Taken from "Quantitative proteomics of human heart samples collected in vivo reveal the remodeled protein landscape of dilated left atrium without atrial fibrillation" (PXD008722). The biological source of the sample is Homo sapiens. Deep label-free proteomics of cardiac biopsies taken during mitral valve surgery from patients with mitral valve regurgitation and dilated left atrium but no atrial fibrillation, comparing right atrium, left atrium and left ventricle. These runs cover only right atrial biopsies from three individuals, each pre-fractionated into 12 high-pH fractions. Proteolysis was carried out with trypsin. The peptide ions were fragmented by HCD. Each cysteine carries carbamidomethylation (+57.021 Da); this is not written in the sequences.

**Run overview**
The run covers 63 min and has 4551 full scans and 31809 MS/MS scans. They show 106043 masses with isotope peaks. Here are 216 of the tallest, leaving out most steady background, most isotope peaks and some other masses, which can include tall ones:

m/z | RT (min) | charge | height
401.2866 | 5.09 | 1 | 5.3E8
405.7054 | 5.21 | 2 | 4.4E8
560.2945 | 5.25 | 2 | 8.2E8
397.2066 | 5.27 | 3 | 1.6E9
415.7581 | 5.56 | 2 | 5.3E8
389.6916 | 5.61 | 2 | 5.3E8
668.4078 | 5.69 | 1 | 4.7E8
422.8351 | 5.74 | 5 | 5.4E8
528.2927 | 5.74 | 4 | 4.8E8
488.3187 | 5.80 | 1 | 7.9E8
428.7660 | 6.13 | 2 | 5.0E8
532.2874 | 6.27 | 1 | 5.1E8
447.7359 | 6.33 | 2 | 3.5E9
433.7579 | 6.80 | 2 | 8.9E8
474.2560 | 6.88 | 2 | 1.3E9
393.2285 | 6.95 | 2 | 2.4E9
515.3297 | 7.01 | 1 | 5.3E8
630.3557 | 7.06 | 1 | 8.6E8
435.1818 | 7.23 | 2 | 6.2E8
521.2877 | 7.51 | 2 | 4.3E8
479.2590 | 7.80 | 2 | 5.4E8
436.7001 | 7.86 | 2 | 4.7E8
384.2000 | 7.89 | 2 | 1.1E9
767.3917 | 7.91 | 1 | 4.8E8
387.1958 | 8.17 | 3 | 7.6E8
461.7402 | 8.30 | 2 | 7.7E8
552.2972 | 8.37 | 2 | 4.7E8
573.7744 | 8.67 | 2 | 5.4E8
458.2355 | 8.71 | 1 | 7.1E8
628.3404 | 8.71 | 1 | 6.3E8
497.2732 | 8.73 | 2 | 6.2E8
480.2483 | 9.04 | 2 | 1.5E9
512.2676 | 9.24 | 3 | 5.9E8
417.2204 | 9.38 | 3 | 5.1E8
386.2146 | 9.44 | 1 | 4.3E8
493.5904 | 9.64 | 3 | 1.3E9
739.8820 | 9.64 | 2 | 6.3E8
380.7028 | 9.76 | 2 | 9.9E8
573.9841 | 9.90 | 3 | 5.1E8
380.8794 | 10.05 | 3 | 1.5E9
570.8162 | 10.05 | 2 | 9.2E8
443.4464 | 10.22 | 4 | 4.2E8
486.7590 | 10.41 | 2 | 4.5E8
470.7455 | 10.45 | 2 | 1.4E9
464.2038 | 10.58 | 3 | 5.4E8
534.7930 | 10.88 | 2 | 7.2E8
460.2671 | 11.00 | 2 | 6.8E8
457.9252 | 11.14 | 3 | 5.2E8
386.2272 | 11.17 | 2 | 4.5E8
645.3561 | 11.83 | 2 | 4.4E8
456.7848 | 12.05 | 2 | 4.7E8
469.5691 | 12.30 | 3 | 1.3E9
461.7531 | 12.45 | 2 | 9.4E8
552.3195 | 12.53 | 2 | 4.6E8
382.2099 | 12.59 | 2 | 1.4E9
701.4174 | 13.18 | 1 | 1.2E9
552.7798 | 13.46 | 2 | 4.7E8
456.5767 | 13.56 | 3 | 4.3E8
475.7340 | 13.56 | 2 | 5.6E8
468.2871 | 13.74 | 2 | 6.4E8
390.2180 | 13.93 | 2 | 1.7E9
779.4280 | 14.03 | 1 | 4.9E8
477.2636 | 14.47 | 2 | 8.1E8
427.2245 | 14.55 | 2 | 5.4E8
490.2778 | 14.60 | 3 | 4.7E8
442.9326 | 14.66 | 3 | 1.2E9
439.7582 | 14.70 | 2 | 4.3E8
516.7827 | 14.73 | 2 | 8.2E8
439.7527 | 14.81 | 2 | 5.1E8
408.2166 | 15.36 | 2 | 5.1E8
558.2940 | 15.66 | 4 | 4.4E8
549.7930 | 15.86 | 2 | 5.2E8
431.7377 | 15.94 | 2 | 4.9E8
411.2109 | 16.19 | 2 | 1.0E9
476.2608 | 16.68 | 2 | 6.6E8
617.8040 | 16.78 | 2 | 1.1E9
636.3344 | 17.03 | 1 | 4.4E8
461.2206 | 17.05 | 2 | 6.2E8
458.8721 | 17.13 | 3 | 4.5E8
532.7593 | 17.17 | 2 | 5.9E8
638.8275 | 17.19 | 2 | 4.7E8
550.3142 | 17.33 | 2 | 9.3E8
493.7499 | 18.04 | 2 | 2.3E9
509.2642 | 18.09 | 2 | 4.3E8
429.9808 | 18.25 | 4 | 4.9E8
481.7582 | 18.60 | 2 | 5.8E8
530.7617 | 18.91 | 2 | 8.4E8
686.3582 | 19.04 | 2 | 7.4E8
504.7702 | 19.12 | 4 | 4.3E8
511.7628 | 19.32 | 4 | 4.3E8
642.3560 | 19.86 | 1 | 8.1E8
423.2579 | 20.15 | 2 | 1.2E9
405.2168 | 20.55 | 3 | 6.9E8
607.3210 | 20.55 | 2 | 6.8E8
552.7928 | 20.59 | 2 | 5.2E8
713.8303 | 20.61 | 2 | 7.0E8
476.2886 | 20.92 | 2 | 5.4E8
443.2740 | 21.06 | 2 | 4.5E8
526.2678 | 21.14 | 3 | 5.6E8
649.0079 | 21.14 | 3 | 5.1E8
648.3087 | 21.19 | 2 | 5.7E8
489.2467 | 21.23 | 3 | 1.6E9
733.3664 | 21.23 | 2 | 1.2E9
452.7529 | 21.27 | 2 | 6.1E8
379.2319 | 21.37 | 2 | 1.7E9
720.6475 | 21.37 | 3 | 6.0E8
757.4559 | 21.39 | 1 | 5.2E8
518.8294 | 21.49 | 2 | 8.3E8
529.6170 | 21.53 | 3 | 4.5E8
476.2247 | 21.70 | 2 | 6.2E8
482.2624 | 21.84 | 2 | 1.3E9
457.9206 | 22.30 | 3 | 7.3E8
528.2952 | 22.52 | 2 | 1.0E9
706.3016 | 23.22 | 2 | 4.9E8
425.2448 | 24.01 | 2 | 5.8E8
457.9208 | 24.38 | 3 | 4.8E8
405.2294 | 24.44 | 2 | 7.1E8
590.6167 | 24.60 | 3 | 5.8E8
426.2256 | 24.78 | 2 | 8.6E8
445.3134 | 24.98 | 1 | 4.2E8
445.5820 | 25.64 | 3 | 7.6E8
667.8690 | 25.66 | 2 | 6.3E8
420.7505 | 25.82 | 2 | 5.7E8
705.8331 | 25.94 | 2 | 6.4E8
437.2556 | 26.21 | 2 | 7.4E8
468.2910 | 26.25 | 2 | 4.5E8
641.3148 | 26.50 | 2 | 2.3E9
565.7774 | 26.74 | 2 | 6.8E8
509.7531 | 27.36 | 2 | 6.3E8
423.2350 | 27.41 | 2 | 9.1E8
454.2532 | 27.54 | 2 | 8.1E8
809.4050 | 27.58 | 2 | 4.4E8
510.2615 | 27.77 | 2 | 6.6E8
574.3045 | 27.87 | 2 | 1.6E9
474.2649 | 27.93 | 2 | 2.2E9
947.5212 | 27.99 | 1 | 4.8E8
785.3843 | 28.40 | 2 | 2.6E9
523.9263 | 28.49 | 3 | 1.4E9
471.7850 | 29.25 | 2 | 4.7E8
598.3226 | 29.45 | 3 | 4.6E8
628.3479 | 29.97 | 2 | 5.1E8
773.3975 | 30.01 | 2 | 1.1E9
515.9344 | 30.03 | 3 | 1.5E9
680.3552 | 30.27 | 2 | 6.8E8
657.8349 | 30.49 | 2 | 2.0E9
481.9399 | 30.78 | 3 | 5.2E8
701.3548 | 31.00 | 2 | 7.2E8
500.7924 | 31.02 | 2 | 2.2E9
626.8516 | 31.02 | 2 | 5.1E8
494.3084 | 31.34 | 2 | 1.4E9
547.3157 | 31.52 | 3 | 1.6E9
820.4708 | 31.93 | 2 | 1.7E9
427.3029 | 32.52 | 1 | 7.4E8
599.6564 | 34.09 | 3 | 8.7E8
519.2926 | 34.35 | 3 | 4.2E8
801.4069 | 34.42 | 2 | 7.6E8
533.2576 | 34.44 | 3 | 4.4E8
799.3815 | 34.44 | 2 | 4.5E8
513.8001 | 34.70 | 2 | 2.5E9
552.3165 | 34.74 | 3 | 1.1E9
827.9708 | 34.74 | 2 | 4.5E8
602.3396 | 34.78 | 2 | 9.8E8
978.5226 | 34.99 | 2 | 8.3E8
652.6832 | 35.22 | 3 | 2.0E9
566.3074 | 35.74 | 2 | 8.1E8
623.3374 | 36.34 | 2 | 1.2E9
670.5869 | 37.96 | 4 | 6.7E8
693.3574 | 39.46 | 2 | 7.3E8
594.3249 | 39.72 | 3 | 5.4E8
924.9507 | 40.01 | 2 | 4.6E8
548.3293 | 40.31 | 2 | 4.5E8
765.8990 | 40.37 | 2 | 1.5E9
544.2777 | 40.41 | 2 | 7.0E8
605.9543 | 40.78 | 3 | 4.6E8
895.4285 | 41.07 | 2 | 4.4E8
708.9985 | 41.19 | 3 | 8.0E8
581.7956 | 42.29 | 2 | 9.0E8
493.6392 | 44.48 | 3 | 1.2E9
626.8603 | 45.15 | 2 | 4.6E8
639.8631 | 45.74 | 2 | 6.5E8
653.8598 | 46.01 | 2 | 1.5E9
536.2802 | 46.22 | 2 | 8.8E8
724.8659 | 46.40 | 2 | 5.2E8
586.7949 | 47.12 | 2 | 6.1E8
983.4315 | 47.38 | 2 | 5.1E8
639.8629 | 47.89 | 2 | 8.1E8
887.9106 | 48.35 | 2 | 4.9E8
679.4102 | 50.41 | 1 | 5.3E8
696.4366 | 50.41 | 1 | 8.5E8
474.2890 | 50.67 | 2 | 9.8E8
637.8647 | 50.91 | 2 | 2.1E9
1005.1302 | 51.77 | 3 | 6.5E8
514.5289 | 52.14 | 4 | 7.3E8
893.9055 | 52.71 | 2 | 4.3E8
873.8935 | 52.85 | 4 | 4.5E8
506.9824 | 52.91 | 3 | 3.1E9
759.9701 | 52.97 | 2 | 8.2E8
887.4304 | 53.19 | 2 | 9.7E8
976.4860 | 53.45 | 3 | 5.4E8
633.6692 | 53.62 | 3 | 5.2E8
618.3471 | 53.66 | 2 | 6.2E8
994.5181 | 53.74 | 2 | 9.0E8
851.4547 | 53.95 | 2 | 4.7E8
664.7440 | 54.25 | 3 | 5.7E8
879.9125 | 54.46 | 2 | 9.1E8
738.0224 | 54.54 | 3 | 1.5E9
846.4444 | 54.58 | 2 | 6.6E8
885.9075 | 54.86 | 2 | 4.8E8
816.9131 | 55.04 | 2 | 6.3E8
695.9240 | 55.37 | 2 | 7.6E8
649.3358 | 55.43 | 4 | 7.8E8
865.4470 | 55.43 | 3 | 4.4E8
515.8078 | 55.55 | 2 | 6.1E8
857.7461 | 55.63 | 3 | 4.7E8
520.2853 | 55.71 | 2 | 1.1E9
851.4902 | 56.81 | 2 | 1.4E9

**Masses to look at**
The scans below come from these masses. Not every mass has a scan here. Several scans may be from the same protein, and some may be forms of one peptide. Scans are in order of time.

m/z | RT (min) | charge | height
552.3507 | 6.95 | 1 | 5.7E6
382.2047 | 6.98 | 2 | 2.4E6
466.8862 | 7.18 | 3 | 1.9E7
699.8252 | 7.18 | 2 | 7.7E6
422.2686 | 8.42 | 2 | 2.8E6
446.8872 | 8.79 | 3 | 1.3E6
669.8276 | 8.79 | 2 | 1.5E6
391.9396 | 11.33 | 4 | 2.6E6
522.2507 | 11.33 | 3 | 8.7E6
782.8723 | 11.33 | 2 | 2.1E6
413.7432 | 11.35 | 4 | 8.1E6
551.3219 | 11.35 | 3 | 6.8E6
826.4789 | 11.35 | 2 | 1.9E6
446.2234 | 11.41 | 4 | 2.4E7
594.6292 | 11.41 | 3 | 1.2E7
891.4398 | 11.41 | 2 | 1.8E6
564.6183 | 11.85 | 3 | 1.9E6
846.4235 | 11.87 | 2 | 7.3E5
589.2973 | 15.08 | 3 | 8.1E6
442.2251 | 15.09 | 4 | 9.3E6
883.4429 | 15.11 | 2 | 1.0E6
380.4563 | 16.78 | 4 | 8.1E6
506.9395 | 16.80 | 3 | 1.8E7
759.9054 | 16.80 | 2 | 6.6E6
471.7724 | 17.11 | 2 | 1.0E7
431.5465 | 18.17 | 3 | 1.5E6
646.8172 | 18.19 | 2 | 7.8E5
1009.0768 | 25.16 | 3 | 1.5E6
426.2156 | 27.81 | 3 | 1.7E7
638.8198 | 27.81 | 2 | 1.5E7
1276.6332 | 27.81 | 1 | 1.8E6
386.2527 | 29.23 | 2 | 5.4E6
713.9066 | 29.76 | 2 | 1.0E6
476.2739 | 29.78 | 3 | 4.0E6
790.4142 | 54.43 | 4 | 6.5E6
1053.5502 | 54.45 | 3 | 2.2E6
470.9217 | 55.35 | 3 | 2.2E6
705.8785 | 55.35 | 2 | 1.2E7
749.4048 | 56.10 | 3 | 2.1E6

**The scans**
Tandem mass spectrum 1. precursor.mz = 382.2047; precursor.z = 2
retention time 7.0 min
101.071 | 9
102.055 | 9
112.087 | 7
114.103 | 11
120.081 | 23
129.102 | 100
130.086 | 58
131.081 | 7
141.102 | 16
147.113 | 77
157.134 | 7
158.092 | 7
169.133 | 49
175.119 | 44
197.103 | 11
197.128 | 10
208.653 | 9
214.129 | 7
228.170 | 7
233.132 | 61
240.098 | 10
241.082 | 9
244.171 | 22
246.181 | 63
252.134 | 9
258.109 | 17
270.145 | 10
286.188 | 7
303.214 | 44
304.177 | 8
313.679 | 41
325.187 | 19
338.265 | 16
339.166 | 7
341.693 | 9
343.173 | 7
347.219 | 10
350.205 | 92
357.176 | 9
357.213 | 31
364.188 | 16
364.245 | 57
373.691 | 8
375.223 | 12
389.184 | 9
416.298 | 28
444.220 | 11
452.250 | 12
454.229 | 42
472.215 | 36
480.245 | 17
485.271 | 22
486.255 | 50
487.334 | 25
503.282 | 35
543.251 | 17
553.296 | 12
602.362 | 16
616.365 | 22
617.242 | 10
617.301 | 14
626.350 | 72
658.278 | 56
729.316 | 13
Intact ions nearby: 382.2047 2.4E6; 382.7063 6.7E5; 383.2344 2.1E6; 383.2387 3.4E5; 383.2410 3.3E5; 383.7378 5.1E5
Leading candidate: TGVVEMK [weak]
Peaks accounted for: 129.102 -> y1-H2O; 147.113 -> y1; 130.086 -> y1-NH3; 486.255 -> b5; 357.213 -> b4; 617.301 -> b6; 389.184 -> y3-H2O; 102.055 -> imm(E); 373.691 -> prec-NH3²⁺; 131.081 -> a2

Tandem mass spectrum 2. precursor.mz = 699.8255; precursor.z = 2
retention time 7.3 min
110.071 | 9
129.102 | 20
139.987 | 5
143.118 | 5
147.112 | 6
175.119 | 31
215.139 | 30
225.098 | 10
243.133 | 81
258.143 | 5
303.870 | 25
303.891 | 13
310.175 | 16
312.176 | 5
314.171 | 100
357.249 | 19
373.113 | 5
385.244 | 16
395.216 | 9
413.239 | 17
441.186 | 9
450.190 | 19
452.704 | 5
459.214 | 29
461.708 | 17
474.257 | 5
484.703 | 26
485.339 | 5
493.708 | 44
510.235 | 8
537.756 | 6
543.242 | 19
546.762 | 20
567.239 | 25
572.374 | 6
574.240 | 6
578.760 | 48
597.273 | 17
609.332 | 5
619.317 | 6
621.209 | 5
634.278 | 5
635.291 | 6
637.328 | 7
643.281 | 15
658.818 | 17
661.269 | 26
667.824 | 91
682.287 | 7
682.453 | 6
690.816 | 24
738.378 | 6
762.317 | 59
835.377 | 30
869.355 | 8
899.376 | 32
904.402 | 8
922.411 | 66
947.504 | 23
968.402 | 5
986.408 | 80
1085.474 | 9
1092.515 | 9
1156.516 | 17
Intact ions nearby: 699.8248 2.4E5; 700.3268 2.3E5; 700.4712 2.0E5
Leading candidate: LEAVSHTSDM(ox)HR [very strong]
Peaks accounted for: 314.171 -> b3; 667.824 -> prec-CH4SO²⁺; 243.133 -> b2; 986.408 -> y8; 922.411 -> y8-CH4SO; 762.317 -> y6; 578.760 -> y10²⁺; 493.708 -> y8²⁺; 899.376 -> y7; 175.119 -> y1; 835.377 -> y7-CH4SO; 215.139 -> a2; 459.214 -> y3; 661.269 -> y5; 484.703 -> y8-H2O²⁺; 690.816 -> prec-H2O²⁺; 546.762 -> y10-CH4SO²⁺; 543.242 -> y9²⁺; 450.190 -> y7²⁺; 413.239 -> b4; 597.273 -> y5-CH4SO; 1156.516 -> y10; 461.708 -> y8-CH4SO²⁺; 385.244 -> a4; 643.281 -> y11²⁺; 225.098 -> int. SH; 395.216 -> y3-CH4SO; 1085.474 -> y9; 1092.515 -> y10-CH4SO; 110.071 -> imm(H); 441.186 -> y7-H2O²⁺; 637.328 -> b6; 619.317 -> b6-H2O; 574.240 -> y4; 738.378 -> b7; 968.402 -> y8-H2O; 609.332 -> a6; 258.143 -> int. AVS; 634.278 -> y11-H2O²⁺; 312.176 -> y2

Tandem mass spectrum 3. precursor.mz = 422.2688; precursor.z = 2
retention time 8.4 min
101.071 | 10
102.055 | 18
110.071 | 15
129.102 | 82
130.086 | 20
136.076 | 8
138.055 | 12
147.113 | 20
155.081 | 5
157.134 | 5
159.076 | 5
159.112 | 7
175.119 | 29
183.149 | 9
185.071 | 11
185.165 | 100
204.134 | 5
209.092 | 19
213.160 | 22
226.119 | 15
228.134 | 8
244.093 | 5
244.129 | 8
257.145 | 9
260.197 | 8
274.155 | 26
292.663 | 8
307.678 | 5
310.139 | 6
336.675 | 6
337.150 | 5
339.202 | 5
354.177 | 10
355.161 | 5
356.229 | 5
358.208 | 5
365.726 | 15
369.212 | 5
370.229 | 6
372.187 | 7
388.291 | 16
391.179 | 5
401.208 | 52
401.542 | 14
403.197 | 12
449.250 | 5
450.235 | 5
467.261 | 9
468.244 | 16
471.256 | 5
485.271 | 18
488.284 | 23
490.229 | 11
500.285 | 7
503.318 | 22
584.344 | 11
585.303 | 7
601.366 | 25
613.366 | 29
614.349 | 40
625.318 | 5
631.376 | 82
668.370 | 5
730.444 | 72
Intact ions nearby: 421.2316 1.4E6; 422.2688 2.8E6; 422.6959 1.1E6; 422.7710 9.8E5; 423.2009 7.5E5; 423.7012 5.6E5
Leading candidate: IVQDKLK [very strong]
Peaks accounted for: 185.165 -> a2; 129.102 -> y1-H2O; 631.376 -> y5; 730.444 -> y6; 614.349 -> y5-NH3; 613.366 -> y5-H2O; 213.160 -> b2; 503.318 -> y4; 130.086 -> y1-NH3; 147.113 -> y1; 485.271 -> int. QDKL; 388.291 -> y3; 365.726 -> y6²⁺; 584.344 -> b5; 101.071 -> imm(Q); 260.197 -> y2; 244.129 -> int. DK; 228.134 -> int. VQ; 372.187 -> int. QDK; 471.256 -> int. VQDK; 307.678 -> y5-NH3²⁺; 244.093 -> int. QD

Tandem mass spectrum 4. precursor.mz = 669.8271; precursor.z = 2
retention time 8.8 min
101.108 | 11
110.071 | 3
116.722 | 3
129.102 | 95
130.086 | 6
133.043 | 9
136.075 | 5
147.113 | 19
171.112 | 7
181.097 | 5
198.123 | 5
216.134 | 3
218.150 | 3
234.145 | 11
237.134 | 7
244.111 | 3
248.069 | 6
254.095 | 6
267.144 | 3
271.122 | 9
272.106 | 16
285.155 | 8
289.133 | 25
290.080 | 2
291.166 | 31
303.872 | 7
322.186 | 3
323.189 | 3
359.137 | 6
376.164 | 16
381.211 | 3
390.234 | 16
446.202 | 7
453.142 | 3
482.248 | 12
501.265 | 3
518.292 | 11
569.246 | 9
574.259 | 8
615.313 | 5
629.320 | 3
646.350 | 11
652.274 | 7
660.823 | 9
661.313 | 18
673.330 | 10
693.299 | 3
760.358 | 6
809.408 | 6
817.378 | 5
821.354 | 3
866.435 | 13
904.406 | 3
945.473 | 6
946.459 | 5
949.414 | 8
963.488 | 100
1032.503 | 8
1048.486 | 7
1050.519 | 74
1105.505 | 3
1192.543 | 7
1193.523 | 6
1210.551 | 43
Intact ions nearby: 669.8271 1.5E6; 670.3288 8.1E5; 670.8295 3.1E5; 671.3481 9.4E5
Leading candidate: KCSPGYQQVGSK [very strong]
Peaks accounted for: 963.488 -> y9; 129.102 -> y1-H2O; 1050.519 -> y10; 1210.551 -> y11; 291.166 -> y3; 289.133 -> b2; 147.113 -> y1; 661.313 -> prec-NH3²⁺; 390.234 -> y4; 272.106 -> b2-NH3; 376.164 -> b3; 866.435 -> y8; 482.248 -> y9²⁺; 646.350 -> y6; 518.292 -> y5; 234.145 -> y2; 101.108 -> a1; 673.330 -> int. PGYQQV; 271.122 -> b2-H2O; 133.043 -> imm(C(cam)); 660.823 -> prec-H2O²⁺; 574.259 -> int. PGYQQ; 949.414 -> b8; 285.155 -> int. QVG; 1032.503 -> y10-H2O; 1192.543 -> b11; 1048.486 -> b9; 446.202 -> int. PGYQ; 130.086 -> y1-NH3; 945.473 -> y9-H2O; 809.408 -> y7; 248.069 -> int. CS; 359.137 -> b3-NH3; 1193.523 -> y11-NH3; 946.459 -> y9-NH3; 136.075 -> imm(Y); 501.265 -> y5-NH3; 693.299 -> b6; 216.134 -> y2-H2O; 821.354 -> b7; 629.320 -> y6-NH3; 1105.505 -> b10

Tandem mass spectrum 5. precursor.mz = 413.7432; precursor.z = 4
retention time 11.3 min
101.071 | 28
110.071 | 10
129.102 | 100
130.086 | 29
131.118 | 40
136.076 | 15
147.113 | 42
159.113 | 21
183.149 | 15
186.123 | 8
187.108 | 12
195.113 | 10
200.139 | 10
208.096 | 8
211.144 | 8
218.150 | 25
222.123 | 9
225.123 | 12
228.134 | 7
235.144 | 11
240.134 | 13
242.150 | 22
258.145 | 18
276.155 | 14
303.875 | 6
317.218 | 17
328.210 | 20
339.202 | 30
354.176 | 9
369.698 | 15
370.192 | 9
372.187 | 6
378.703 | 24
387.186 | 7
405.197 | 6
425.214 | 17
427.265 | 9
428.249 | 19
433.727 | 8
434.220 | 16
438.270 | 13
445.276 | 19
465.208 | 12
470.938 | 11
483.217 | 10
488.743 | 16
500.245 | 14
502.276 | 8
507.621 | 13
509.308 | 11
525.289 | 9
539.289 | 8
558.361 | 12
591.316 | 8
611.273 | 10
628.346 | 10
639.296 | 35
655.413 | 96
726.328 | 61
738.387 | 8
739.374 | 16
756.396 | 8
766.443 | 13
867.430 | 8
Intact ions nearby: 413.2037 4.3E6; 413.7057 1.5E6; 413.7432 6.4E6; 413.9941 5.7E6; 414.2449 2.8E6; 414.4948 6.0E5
Leading candidate: LQGGKEQKQPLQVAK [very strong]
Peaks accounted for: 129.102 -> y1-H2O; 655.413 -> y6; 147.113 -> y1; 339.202 -> y12⁴⁺; 130.086 -> y1-NH3; 101.071 -> imm(Q); 218.150 -> y2; 242.150 -> b2; 159.113 -> y3²⁺; 328.210 -> y6²⁺; 428.249 -> y4-NH3; 445.276 -> y4; 317.218 -> y3; 438.270 -> int. PLQV; 766.443 -> y7-NH3; 225.123 -> b2-NH3; 558.361 -> y5; 509.308 -> int. PLQVA; 470.938 -> y13³⁺; 200.139 -> y2-H2O; 427.265 -> y4-H2O; 539.289 -> b10-NH3²⁺; 372.187 -> int. GGKE

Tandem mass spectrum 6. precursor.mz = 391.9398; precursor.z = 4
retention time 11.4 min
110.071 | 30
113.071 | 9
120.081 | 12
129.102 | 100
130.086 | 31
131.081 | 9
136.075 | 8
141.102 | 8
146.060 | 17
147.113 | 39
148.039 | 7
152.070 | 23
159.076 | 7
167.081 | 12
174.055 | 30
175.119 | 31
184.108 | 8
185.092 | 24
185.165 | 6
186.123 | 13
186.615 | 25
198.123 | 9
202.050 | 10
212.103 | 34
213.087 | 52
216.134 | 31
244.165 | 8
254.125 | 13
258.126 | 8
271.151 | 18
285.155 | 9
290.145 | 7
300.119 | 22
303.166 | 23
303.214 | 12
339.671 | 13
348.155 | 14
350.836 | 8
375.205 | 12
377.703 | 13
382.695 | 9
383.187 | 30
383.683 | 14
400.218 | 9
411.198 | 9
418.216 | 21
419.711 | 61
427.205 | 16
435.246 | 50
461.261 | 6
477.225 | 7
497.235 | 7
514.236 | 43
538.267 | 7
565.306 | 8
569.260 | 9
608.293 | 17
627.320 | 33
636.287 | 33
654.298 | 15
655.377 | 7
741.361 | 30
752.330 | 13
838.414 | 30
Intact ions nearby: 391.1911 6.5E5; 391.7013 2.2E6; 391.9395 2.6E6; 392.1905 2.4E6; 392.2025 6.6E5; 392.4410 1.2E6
Leading candidate: SKSPDPDPNLSHDR [very strong]
Peaks accounted for: 419.711 -> y7²⁺; 514.236 -> y4; 627.320 -> y5; 216.134 -> b2; 175.119 -> y1; 838.414 -> y7; 110.071 -> imm(H); 741.361 -> y6; 303.166 -> b3; 300.119 -> int. SPD; 427.205 -> y3; 198.123 -> b2-H2O; 285.155 -> b3-H2O; 411.198 -> y7-NH3²⁺; 400.218 -> b4; 350.836 -> y9³⁺; 258.126 -> b5²⁺; 477.225 -> y8²⁺; 290.145 -> y2; 497.235 -> b5-H2O

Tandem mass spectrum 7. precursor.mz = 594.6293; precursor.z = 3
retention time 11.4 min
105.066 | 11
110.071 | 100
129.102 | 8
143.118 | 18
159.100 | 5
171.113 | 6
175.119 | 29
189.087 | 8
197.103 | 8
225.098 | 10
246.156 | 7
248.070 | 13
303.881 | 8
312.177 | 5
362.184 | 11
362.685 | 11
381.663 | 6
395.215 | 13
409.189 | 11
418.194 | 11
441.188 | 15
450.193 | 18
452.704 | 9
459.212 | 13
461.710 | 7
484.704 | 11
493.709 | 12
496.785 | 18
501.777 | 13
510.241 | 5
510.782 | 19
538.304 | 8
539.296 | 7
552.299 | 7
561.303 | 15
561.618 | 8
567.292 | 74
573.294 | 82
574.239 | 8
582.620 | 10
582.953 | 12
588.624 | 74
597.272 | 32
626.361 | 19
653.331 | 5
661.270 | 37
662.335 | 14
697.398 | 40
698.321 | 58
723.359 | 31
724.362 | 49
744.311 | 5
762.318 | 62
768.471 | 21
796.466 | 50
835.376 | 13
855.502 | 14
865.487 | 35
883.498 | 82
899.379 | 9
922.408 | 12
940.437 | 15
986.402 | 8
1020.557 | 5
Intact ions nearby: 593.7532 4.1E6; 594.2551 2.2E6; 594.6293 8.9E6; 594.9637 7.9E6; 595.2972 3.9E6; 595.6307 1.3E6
Compared with scan 2, this peptide measures about 383.23 Da heavier. Recurring here: that scan's y3, y4, y5, y6, y7, y7²⁺, y8 and y8²⁺. Moved by the same mass: scan 2's b2 to 626.361 (b6 here), b3 to 697.398 (b7 here), b4 to 796.466 (b8 here), b6 to 1020.557 (b10 here).
Leading candidate: AVGRLEAVSHTSDM(ox)HR [very strong]
Peaks accounted for: 110.071 -> imm(H); 883.498 -> b9; 573.294 -> prec-CH4SO³⁺; 588.624 -> prec-H2O³⁺; 762.318 -> y6; 698.321 -> y6-CH4SO; 796.466 -> b8; 697.398 -> b7; 661.270 -> y5; 865.487 -> b9-H2O; 597.272 -> y5-CH4SO; 175.119 -> y1; 768.471 -> a8; 510.782 -> b10²⁺; 626.361 -> b6; 450.193 -> y7²⁺; 143.118 -> a2; 561.303 -> b11²⁺; 441.188 -> y7-H2O²⁺; 662.335 -> b13²⁺; 855.502 -> a9; 395.215 -> y3-CH4SO; 835.376 -> y7-CH4SO; 459.212 -> y3; 501.777 -> b10-H2O²⁺; 493.709 -> y8²⁺; 922.408 -> y8-CH4SO; 418.194 -> y7-CH4SO²⁺; 484.704 -> y8-H2O²⁺; 225.098 -> int. SH; 899.379 -> y7; 986.402 -> y8; 197.103 -> int. SH-CO; 574.239 -> y4; 189.087 -> int. TS; 461.710 -> y8-CH4SO²⁺; 552.299 -> b11-H2O²⁺; 381.663 -> y6²⁺; 171.113 -> b2; 1020.557 -> b10; 312.177 -> y2; 744.311 -> y6-H2O; 510.241 -> y4-CH4SO; 653.331 -> b13-H2O²⁺

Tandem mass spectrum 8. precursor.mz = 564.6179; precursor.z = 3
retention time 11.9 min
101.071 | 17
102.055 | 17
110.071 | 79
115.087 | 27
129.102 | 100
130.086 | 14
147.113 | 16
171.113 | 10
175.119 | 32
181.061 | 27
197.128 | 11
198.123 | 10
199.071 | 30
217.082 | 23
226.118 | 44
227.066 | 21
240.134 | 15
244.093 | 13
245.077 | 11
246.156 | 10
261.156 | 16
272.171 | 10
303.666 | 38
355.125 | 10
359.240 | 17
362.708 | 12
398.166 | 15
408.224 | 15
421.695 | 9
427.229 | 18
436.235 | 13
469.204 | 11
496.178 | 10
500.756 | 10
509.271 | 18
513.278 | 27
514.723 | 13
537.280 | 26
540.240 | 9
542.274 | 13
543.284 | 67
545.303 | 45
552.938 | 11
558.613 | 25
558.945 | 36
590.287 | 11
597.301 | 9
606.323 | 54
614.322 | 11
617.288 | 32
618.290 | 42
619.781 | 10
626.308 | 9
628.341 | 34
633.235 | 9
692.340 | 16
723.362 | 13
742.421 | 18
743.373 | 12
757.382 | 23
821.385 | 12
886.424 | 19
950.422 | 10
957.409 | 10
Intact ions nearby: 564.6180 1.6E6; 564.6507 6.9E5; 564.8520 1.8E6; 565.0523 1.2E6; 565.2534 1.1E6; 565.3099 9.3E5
Leading candidate: QLRDTKEEM(ox)GELAR [very strong]
Peaks accounted for: 543.284 -> prec-CH4SO³⁺; 545.303 -> y5; 558.945 -> prec-NH3³⁺; 628.341 -> y6-CH4SO; 175.119 -> y1; 513.278 -> b4; 558.613 -> prec-H2O³⁺; 757.382 -> y7-CH4SO; 886.424 -> y8-CH4SO; 742.421 -> b6; 427.229 -> b7-H2O²⁺; 101.071 -> a1; 359.240 -> y3; 102.055 -> imm(E); 692.340 -> y6; 436.235 -> b7²⁺; 362.708 -> b6-H2O²⁺; 821.385 -> y7; 590.287 -> y10²⁺; 614.322 -> b5; 950.422 -> y8; 500.756 -> b8²⁺; 246.156 -> y2; 597.301 -> b5-NH3

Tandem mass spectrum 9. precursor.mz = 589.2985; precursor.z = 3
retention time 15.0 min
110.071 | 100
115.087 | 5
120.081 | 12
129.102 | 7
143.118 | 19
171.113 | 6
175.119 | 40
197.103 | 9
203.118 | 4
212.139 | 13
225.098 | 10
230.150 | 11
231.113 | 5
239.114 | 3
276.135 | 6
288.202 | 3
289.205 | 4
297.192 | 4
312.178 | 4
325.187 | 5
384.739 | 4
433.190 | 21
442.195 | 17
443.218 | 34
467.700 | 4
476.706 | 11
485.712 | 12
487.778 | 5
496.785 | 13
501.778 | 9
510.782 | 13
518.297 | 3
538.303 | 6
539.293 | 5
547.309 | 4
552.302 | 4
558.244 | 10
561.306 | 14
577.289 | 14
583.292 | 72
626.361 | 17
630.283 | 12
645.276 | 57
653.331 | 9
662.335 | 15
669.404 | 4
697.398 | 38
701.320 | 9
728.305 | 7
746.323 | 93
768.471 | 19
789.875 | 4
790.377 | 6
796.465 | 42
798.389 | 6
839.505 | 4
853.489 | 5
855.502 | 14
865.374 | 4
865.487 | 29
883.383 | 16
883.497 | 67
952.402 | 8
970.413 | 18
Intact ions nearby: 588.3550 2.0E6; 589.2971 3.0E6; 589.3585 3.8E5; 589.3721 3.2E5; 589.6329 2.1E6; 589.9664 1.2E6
Relative to scan 7, this peptide measures about 15.99 Da lighter. The peaks in common include that scan's b7, b8, b9, b10²⁺, b11²⁺, b13²⁺, y1 and y2. Moved by the same mass: scan 7's y3 to 443.218, y4 to 558.244, y5 to 645.276, y6 to 746.323, y7 to 883.383.
Leading candidate: AVGRLEAVSHTSDMHR [very strong]
Peaks accounted for: 110.071 -> imm(H); 746.323 -> y6; 583.292 -> prec-H2O³⁺; 883.497 -> b9; 645.276 -> y5; 796.465 -> b8; 175.119 -> y1; 697.398 -> b7; 443.218 -> y3; 865.487 -> b9-H2O; 433.190 -> y7-H2O²⁺; 768.471 -> a8; 143.118 -> a2; 970.413 -> y8; 442.195 -> y7²⁺; 626.361 -> b6; 883.383 -> y7; 662.335 -> b13²⁺; 855.502 -> a9; 561.306 -> b11²⁺; 510.782 -> b10²⁺; 485.712 -> y8²⁺; 476.706 -> y8-H2O²⁺; 558.244 -> y4; 225.098 -> int. SH; 501.778 -> b10-H2O²⁺; 653.331 -> b13-H2O²⁺; 197.103 -> int. SH-CO; 952.402 -> y8-H2O; 171.113 -> b2; 798.389 -> y14²⁺; 790.377 -> y14-NH3²⁺ 13C; 669.404 -> a7; 789.875 -> y14-NH3²⁺; 865.374 -> y7-H2O; 552.302 -> b11-H2O²⁺; 312.178 -> y2; 239.114 -> int. HT

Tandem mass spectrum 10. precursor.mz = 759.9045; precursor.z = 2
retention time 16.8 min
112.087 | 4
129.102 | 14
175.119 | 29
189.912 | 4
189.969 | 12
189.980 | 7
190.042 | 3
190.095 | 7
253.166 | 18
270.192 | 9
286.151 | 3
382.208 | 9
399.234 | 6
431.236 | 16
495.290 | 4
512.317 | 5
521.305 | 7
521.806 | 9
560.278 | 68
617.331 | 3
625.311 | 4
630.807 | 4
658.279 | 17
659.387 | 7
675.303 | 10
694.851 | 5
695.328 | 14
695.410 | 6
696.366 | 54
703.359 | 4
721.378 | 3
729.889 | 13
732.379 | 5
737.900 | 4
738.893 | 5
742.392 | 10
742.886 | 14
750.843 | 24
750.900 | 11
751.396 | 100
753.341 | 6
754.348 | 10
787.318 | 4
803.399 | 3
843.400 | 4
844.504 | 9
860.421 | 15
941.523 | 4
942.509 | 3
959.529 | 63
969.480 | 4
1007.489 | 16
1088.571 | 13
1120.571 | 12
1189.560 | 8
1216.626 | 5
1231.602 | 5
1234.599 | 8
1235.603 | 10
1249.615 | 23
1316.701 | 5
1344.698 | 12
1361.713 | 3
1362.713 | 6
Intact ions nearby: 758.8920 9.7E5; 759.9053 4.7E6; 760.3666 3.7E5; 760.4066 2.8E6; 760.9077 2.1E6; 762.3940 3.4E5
Leading candidate: LRELFGKDEQQR [very strong]
Peaks accounted for: 751.396 -> prec-NH3²⁺; 560.278 -> y4; 959.529 -> b8; 175.119 -> y1; 1249.615 -> y10; 253.166 -> b2-NH3; 658.279 -> y5-NH3; 431.236 -> y3; 1007.489 -> y8; 860.421 -> y7; 1088.571 -> b9; 1120.571 -> y9; 1344.698 -> b11; 750.900 -> prec-H2O²⁺; 675.303 -> y5; 270.192 -> b2; 382.208 -> b3-NH3; 844.504 -> b7; 659.387 -> b5; 399.234 -> b3; 1316.701 -> a11; 1216.626 -> b10; 1231.602 -> y10-H2O; 694.851 -> y11-NH3²⁺; 512.317 -> b4; 112.087 -> imm(R-NH3); 625.311 -> y10²⁺; 703.359 -> y11²⁺; 941.523 -> b8-H2O; 495.290 -> b4-NH3; 843.400 -> y7-NH3; 942.509 -> b8-NH3; 286.151 -> y2-NH3; 803.399 -> y6

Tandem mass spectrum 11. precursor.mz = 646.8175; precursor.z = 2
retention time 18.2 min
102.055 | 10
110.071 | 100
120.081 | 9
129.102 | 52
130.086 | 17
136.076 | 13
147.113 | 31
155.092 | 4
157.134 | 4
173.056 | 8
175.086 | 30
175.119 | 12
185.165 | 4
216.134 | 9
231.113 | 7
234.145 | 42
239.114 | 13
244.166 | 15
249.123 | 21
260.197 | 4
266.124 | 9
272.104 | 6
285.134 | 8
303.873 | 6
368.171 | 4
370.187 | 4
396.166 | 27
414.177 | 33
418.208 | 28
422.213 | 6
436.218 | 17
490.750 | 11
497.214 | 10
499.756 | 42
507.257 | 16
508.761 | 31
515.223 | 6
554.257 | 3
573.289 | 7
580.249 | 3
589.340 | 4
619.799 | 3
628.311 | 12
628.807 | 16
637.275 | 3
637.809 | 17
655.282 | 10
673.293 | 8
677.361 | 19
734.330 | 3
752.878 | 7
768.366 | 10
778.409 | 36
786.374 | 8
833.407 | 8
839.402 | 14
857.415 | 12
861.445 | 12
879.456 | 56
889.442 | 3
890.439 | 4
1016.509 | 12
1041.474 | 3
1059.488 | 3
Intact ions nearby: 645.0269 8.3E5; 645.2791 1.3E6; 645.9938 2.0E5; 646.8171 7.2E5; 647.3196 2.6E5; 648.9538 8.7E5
Leading candidate: EFHTTGLAW(ox)SK [strong]
Peaks accounted for: 110.071 -> imm(H); 879.456 -> y8; 129.102 -> y1-H2O; 499.756 -> y9-H2O²⁺; 234.145 -> y2; 778.409 -> y7; 414.177 -> b3; 147.113 -> y1; 508.761 -> y9²⁺; 418.208 -> y3-H2O; 396.166 -> b3-H2O; 249.123 -> a2; 677.361 -> y6; 637.809 -> prec-H2O²⁺; 436.218 -> y3; 130.086 -> y1-NH3; 507.257 -> y4; 839.402 -> b8-H2O; 239.114 -> int. HT; 1016.509 -> y9; 857.415 -> b8; 861.445 -> y8-H2O; 102.055 -> a1; 655.282 -> b6-H2O; 497.214 -> b4-H2O; 768.366 -> b7-H2O; 120.081 -> imm(F); 216.134 -> y2-H2O; 673.293 -> b6; 285.134 -> int. FH; 786.374 -> b7; 573.289 -> y10-H2O²⁺; 515.223 -> b4; 1059.488 -> b9; 1041.474 -> b9-H2O

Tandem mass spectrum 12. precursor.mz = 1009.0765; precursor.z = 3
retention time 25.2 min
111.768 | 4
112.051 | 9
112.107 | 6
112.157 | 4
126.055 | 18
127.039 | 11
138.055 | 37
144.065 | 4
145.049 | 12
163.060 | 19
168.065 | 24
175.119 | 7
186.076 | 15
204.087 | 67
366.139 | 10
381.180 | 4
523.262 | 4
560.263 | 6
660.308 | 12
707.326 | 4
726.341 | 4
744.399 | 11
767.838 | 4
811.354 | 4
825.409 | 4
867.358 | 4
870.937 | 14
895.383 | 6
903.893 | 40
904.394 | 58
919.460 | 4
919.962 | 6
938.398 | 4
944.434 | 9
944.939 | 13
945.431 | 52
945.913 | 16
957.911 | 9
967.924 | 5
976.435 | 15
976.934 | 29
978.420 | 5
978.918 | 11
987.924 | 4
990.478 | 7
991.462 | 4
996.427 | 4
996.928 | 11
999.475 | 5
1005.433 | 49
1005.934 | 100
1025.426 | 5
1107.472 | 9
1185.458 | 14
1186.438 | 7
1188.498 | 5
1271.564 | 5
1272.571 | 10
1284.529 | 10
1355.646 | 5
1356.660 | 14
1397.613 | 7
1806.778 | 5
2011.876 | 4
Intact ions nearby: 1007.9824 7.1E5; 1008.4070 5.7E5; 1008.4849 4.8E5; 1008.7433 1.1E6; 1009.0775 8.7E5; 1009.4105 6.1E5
Leading candidate: N(HexNAc2Hex5)ASHLVCSACFGPCAR as its M+2 isotope [strong]
Peaks accounted for: 1005.934 -> Y1²⁺ 13C; 204.087 -> oxonium HexNAc; 904.394 -> Y0²⁺ 13C; 1005.433 -> Y1²⁺; 903.893 -> Y0²⁺; 138.055 -> oxonium HexNAc fragment; 168.065 -> oxonium HexNAc-2H2O; 186.076 -> oxonium HexNAc-H2O; 1185.458 -> y10; 366.139 -> oxonium HexHexNAc; 1284.529 -> y11; 175.119 -> y1; 1397.613 -> y12; 560.263 -> y5; 1806.778 -> Y0; 1025.426 -> y9; 523.262 -> b5; 867.358 -> y7; 144.065 -> oxonium HexNAc fragment; 767.838 -> y13²⁺; 811.354 -> y14²⁺; 938.398 -> y8; 707.326 -> y6

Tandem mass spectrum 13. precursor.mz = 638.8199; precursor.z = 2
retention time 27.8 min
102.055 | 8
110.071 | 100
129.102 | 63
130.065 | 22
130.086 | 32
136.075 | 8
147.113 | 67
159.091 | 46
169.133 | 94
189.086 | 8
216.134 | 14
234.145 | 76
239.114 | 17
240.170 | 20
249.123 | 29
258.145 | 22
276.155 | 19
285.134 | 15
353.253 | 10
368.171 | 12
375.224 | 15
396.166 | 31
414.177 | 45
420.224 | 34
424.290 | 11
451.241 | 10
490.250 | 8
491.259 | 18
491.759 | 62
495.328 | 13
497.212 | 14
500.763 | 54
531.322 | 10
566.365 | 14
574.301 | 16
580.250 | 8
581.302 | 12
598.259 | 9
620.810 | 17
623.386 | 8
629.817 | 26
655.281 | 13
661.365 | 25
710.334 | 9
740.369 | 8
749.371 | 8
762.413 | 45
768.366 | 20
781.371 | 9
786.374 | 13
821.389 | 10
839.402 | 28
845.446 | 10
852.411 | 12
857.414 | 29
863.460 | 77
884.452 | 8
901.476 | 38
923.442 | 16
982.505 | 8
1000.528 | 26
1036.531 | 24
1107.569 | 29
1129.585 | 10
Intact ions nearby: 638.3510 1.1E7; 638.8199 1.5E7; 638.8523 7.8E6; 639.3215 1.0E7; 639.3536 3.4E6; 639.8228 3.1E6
Relative to scan 11, the neutral mass is about 16.00 Da lighter. Shared peaks include scan 11's b3, b7, b8, y1 and y2. Moved by the same mass: scan 11's y3 to 420.224, y4 to 491.259, y6 to 661.365, y7 to 762.413, y8 to 863.460.
Leading candidate: EFHTTGLAWSK [very strong]
Peaks accounted for: 110.071 -> imm(H); 863.460 -> y8; 234.145 -> y2; 147.113 -> y1; 129.102 -> y1-H2O; 491.759 -> y9-H2O²⁺; 500.763 -> y9²⁺; 159.091 -> imm(W); 762.413 -> y7; 414.177 -> b3; 420.224 -> y3; 130.086 -> y1-NH3; 396.166 -> b3-H2O; 249.123 -> a2; 857.414 -> b8; 839.402 -> b8-H2O; 1000.528 -> y9; 629.817 -> prec-H2O²⁺; 661.365 -> y6; 768.366 -> b7-H2O; 491.259 -> y4; 239.114 -> int. HT; 574.301 -> y10²⁺; 285.134 -> int. FH; 216.134 -> y2-H2O; 497.212 -> b4-H2O; 786.374 -> b7; 655.281 -> b6-H2O; 1129.585 -> y10-H2O; 845.446 -> y8-H2O; 598.259 -> b5-H2O; 982.505 -> y9-H2O; 102.055 -> a1

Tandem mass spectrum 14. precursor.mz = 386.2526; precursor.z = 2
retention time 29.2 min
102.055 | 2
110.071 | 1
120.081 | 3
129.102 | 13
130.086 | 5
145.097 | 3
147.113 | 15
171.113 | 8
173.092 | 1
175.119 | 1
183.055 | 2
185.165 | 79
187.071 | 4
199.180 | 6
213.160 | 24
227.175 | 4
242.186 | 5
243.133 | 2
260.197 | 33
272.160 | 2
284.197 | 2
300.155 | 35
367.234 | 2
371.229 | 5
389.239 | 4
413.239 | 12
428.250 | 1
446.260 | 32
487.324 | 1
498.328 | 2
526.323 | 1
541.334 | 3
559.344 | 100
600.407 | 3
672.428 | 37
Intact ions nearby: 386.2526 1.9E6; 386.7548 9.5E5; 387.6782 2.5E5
Leading candidate: VLLGELK [very strong]
Peaks accounted for: 559.344 -> y5; 185.165 -> a2; 672.428 -> y6; 300.155 -> int. LGE; 260.197 -> y2; 446.260 -> y4; 213.160 -> b2; 147.113 -> y1; 129.102 -> y1-H2O; 413.239 -> int. LLGE; 171.113 -> int. LG; 199.180 -> int. LL-CO; 130.086 -> y1-NH3; 242.186 -> y2-H2O; 371.229 -> y3-H2O; 227.175 -> int. LL; 187.071 -> int. GE; 389.239 -> y3; 541.334 -> y5-H2O; 102.055 -> imm(E); 243.133 -> int. EL; 284.197 -> int. LLG; 428.250 -> y4-H2O

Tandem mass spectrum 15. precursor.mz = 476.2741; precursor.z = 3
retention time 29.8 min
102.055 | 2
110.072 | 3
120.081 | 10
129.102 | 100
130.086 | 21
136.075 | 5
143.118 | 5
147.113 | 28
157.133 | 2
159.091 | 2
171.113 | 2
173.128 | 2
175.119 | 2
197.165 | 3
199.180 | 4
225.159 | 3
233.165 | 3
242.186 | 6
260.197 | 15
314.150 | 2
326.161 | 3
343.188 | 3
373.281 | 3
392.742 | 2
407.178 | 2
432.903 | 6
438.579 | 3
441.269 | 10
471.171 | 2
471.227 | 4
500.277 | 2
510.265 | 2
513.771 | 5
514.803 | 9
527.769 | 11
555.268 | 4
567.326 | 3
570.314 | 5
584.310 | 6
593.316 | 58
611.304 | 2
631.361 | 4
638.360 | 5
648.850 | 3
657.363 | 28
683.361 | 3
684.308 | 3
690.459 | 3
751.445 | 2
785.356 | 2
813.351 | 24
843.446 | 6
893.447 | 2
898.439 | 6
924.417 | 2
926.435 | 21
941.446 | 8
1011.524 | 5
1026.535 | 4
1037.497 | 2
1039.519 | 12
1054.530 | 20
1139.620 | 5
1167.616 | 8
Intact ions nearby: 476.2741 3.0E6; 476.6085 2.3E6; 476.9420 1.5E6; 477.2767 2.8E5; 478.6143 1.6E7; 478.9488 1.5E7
Leading candidate: LKWRPDEEILK [very strong]
Peaks accounted for: 129.102 -> y1-H2O; 593.316 -> y9²⁺; 657.363 -> y10²⁺; 147.113 -> y1; 130.086 -> y1-NH3; 1054.530 -> b8; 260.197 -> y2; 527.769 -> b8²⁺; 1167.616 -> b9; 584.310 -> b9²⁺; 843.446 -> y7; 242.186 -> b2; 1139.620 -> a9; 555.268 -> int. WRPD; 631.361 -> y5; 1026.535 -> a8; 438.579 -> y10³⁺; 343.188 -> int. WR; 373.281 -> y3; 225.159 -> b2-NH3; 648.850 -> y10-NH3²⁺; 500.277 -> y8²⁺; 102.055 -> imm(E); 159.091 -> imm(W); 1037.497 -> b8-NH3; 471.171 -> int. PDEE

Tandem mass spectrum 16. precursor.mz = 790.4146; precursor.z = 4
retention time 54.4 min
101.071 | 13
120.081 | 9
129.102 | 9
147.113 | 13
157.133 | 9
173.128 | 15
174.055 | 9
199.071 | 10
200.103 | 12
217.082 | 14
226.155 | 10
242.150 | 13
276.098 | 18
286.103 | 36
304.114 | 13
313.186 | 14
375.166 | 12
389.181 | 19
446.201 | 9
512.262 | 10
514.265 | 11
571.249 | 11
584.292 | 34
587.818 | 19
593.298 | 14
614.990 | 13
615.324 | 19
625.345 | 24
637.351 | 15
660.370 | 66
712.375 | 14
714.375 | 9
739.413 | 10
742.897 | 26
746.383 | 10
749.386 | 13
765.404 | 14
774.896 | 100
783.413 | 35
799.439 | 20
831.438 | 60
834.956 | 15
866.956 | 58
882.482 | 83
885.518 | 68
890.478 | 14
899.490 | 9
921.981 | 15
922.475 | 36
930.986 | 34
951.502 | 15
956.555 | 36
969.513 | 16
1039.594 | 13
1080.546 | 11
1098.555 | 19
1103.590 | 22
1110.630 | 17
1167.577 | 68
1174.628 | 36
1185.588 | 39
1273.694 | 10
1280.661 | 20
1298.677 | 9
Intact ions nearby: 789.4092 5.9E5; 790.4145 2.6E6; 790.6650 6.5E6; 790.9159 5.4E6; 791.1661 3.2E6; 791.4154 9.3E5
Leading candidate: LFNHLSAVSESIQALGW(diox)VAM(ox)APKPGPYVK [strong]
Peaks accounted for: 774.896 -> y14²⁺; 882.482 -> b8; 885.518 -> y8; 1167.577 -> b11-H2O; 660.370 -> y6; 831.438 -> y15²⁺; 866.956 -> y16²⁺; 1185.588 -> b11; 922.475 -> y17-NH3²⁺; 956.555 -> y9; 1174.628 -> y11; 286.103 -> int. SES-H2O; 783.413 -> b7; 584.292 -> b11-H2O²⁺; 930.986 -> y17²⁺; 742.897 -> y14-CH4SO²⁺; 625.345 -> b5; 1103.590 -> y10; 1280.661 -> b12-H2O; 799.439 -> y15-CH4SO²⁺; 587.818 -> y11²⁺; 1098.555 -> b10; 389.181 -> int. LGW(diox); 276.098 -> int. GW(diox); 1110.630 -> y11-CH4SO; 969.513 -> b9; 637.351 -> y12²⁺; 834.956 -> y16-CH4SO²⁺; 951.502 -> b9-H2O; 217.082 -> int. SE; 313.186 -> int. IQA; 765.404 -> b7-H2O; 593.298 -> b11²⁺; 712.375 -> b6; 304.114 -> int. SES; 147.113 -> y1; 242.150 -> int. IQ; 101.071 -> imm(Q); 1039.594 -> y10-CH4SO; 749.386 -> b14²⁺; 200.103 -> int. QA; 375.166 -> int. GW(diox)V; 1080.546 -> b10-H2O; 514.265 -> int. PGPYV; 746.383 -> y13²⁺; 199.071 -> int. SE-H2O; 226.155 -> int. PK; 512.262 -> b4; 1273.694 -> y12; 120.081 -> imm(F); 129.102 -> y1-H2O; 446.201 -> int. GW(diox)VA; 1298.677 -> b12

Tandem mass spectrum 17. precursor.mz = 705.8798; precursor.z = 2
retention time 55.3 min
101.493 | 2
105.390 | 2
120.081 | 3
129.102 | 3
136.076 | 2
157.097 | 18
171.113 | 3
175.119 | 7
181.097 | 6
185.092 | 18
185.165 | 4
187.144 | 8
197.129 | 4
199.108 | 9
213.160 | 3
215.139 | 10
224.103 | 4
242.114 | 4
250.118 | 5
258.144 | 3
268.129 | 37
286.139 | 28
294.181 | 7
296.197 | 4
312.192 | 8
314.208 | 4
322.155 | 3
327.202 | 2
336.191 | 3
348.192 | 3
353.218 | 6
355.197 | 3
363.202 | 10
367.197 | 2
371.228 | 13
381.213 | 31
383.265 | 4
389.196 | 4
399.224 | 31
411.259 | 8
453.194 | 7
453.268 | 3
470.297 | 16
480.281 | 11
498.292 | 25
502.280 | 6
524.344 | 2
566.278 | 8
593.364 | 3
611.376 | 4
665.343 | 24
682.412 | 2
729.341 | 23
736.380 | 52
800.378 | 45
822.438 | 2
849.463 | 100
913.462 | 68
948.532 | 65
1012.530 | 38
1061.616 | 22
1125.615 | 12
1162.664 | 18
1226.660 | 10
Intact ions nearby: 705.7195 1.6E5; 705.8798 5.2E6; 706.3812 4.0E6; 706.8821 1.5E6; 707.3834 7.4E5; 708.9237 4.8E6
Leading candidate: SPTLVIAYLMM(ox)R [strong] or SPTLVIAYLM(ox)MR [very weak]
Same sequence; the site is what is uncertain.
Peaks accounted for, assuming the first: 849.463 -> y7-CH4SO; 913.462 -> y7; 948.532 -> y8-CH4SO; 736.380 -> y6-CH4SO; 800.378 -> y6; 1012.530 -> y8; 268.129 -> b3-H2O; 381.213 -> b4-H2O; 399.224 -> b4; 286.139 -> b3; 498.292 -> b5; 665.343 -> y5-CH4SO; 729.341 -> y5; 1061.616 -> y9-CH4SO; 157.097 -> a2; 185.092 -> b2; 1162.664 -> y10-CH4SO; 470.297 -> a5; 371.228 -> a4; 1125.615 -> y9; 480.281 -> b5-H2O; 215.139 -> int. TL; 1226.660 -> y10; 199.108 -> int. PT; 312.192 -> int. PTL; 411.259 -> int. PTLV; 566.278 -> y4; 187.144 -> int. TL-CO; 175.119 -> y1; 294.181 -> int. PTL-H2O; 453.194 -> y3; 181.097 -> int. PT-H2O; 502.280 -> y4-CH4SO; 197.129 -> int. TL-H2O; 314.208 -> int. TLV; 296.197 -> int. TLV-H2O; 389.196 -> y3-CH4SO; 611.376 -> b6; 185.165 -> int. LV-CO; 213.160 -> int. LV; 348.192 -> int. IAY; 593.364 -> b6-H2O; 171.113 -> int. PT-CO; 322.155 -> y2; 258.144 -> a3; 136.076 -> imm(Y); 682.412 -> b7; 524.344 -> int. PTLVI

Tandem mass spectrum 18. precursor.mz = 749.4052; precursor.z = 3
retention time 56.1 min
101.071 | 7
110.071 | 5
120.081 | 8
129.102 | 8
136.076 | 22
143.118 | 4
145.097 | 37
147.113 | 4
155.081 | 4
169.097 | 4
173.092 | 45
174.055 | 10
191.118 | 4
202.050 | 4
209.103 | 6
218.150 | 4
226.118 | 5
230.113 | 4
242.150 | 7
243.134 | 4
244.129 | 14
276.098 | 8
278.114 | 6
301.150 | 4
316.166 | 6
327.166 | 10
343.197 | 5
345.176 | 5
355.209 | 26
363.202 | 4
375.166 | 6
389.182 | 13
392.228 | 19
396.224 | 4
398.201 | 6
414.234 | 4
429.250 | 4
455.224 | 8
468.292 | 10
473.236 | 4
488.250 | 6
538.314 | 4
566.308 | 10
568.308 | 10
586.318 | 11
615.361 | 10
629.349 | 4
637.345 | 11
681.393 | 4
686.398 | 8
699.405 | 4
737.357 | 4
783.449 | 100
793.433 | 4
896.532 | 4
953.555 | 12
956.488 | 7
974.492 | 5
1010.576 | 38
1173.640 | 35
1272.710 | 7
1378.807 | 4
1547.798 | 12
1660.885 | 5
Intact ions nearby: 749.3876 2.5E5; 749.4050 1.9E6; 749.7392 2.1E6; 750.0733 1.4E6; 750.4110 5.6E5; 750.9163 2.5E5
Leading candidate: TAATAGIIGW(diox)VYGGIPAFIHAK [strong]
Peaks accounted for: 783.449 -> y7; 173.092 -> b2; 1010.576 -> y10; 145.097 -> a2; 1173.640 -> y11; 355.209 -> y3; 136.076 -> imm(Y); 392.228 -> y7²⁺; 244.129 -> b3; 389.182 -> int. IGW(diox); 953.555 -> y9; 1547.798 -> y14; 637.345 -> int. PAFIHA; 586.318 -> b7; 615.361 -> y5; 468.292 -> y4; 566.308 -> int. PAFIH; 568.308 -> b7-H2O; 327.166 -> b4-H2O; 129.102 -> y1-H2O; 120.081 -> imm(F); 686.398 -> y6; 276.098 -> int. GW(diox); 455.224 -> b6-H2O; 1272.710 -> y12; 242.150 -> int. AGI; 956.488 -> b10-H2O; 209.103 -> int. HA; 488.250 -> int. IGW(diox)V; 375.166 -> int. GW(diox)V; 398.201 -> b5-H2O; 316.166 -> int. PAF; 278.114 -> int. YGG; 226.118 -> b3-H2O; 110.071 -> imm(H); 345.176 -> b4; 974.492 -> b10; 1660.885 -> y15; 343.197 -> int. TAGI; 473.236 -> b6; 169.097 -> int. PA; 681.393 -> b8-H2O; 896.532 -> y8; 218.150 -> y2; 301.150 -> int. ATAG; 230.113 -> int. TAG; 147.113 -> y1; 429.250 -> int. IPAF; 155.081 -> b2-H2O; 699.405 -> b8

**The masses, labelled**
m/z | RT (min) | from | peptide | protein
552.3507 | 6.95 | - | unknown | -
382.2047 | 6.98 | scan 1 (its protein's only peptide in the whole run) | TGVVEMK (only a guess) | NFIL3, if the peptide is right (rests on one peptide)
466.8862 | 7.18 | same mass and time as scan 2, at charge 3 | LEAVSHTSDM(ox)HR | CAP1
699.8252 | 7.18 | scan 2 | LEAVSHTSDM(ox)HR | CAP1
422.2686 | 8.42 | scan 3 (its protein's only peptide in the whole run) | IVQDKLK | TNPO2 (rests on one peptide)
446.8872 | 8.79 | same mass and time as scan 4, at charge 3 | KCSPGYQQVGSK | CRELD1
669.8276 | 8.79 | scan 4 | KCSPGYQQVGSK | CRELD1
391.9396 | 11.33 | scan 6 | SKSPDPDPNLSHDR | SYNPO2
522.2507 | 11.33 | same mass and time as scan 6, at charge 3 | SKSPDPDPNLSHDR | SYNPO2
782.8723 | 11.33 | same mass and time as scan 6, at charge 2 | SKSPDPDPNLSHDR | SYNPO2
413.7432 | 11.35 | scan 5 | LQGGKEQKQPLQVAK | SYNPO2
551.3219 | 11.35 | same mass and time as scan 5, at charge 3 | LQGGKEQKQPLQVAK | SYNPO2
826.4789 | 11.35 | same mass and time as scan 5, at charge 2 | LQGGKEQKQPLQVAK | SYNPO2
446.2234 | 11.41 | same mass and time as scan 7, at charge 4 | AVGRLEAVSHTSDM(ox)HR | CAP1
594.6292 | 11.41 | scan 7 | AVGRLEAVSHTSDM(ox)HR | CAP1
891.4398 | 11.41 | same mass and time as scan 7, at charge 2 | AVGRLEAVSHTSDM(ox)HR | CAP1
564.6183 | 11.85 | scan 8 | QLRDTKEEM(ox)GELAR | MYO18A
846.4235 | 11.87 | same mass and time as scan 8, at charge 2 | QLRDTKEEM(ox)GELAR | MYO18A
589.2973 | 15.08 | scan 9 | AVGRLEAVSHTSDMHR | CAP1
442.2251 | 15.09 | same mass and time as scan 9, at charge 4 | AVGRLEAVSHTSDMHR | CAP1
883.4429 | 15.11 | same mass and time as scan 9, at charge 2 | AVGRLEAVSHTSDMHR | CAP1
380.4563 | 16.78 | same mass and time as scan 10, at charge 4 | LRELFGKDEQQR | TIMMDC1
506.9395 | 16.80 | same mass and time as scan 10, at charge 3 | LRELFGKDEQQR | TIMMDC1
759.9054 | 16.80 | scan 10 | LRELFGKDEQQR | TIMMDC1
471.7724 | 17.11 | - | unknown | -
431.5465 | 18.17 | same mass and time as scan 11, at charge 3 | EFHTTGLAW(ox)SK | CAP1
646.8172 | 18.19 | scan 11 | EFHTTGLAW(ox)SK | CAP1
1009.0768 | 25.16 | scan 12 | N(HexNAc2Hex5)ASHLVCSACFGPCAR as its M+2 isotope | CRELD1
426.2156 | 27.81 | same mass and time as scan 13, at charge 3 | EFHTTGLAWSK | CAP1
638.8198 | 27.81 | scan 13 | EFHTTGLAWSK | CAP1
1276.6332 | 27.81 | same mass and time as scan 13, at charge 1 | EFHTTGLAWSK | CAP1
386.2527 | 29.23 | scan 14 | VLLGELK | PRKCD
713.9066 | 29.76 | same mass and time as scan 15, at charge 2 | LKWRPDEEILK | RO60
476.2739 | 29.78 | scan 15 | LKWRPDEEILK | RO60
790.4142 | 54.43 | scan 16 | LFNHLSAVSESIQALGW(diox)VAM(ox)APKPGPYVK | CAP1
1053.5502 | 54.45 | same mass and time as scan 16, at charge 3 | LFNHLSAVSESIQALGW(diox)VAM(ox)APKPGPYVK | CAP1
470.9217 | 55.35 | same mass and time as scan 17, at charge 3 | SPTLVIAYLMM(ox)R (site uncertain) | DUSP3
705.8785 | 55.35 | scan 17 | SPTLVIAYLMM(ox)R (site uncertain) | DUSP3
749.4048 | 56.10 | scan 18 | TAATAGIIGW(diox)VYGGIPAFIHAK | TIMMDC1

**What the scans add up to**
- Scans 2, 7, 9, 11, 13 and 16: 4 peptides of Adenylyl cyclase-associated protein 1 (CAP1, Q01518). These scans cover residues 14-29, 127-155 and 199-209 of its 475 residues.
- Scans 4 and 12: 2 peptides of Protein disulfide isomerase CRELD1 (CRELD1, Q96HD1). These scans cover residues 205-220 and 291-302 of its 420 residues.
- Scans 5 and 6: 2 peptides of Synaptopodin-2 (SYNPO2, Q9UMS6). These scans cover residues 21-35 and 224-237 of its 1093 residues.
- Scans 10 and 18: 2 peptides of Complex I assembly factor TIMMDC1, mitochondrial (TIMMDC1, Q9NPL8). These scans cover residues 58-69 and 80-101 of its 285 residues.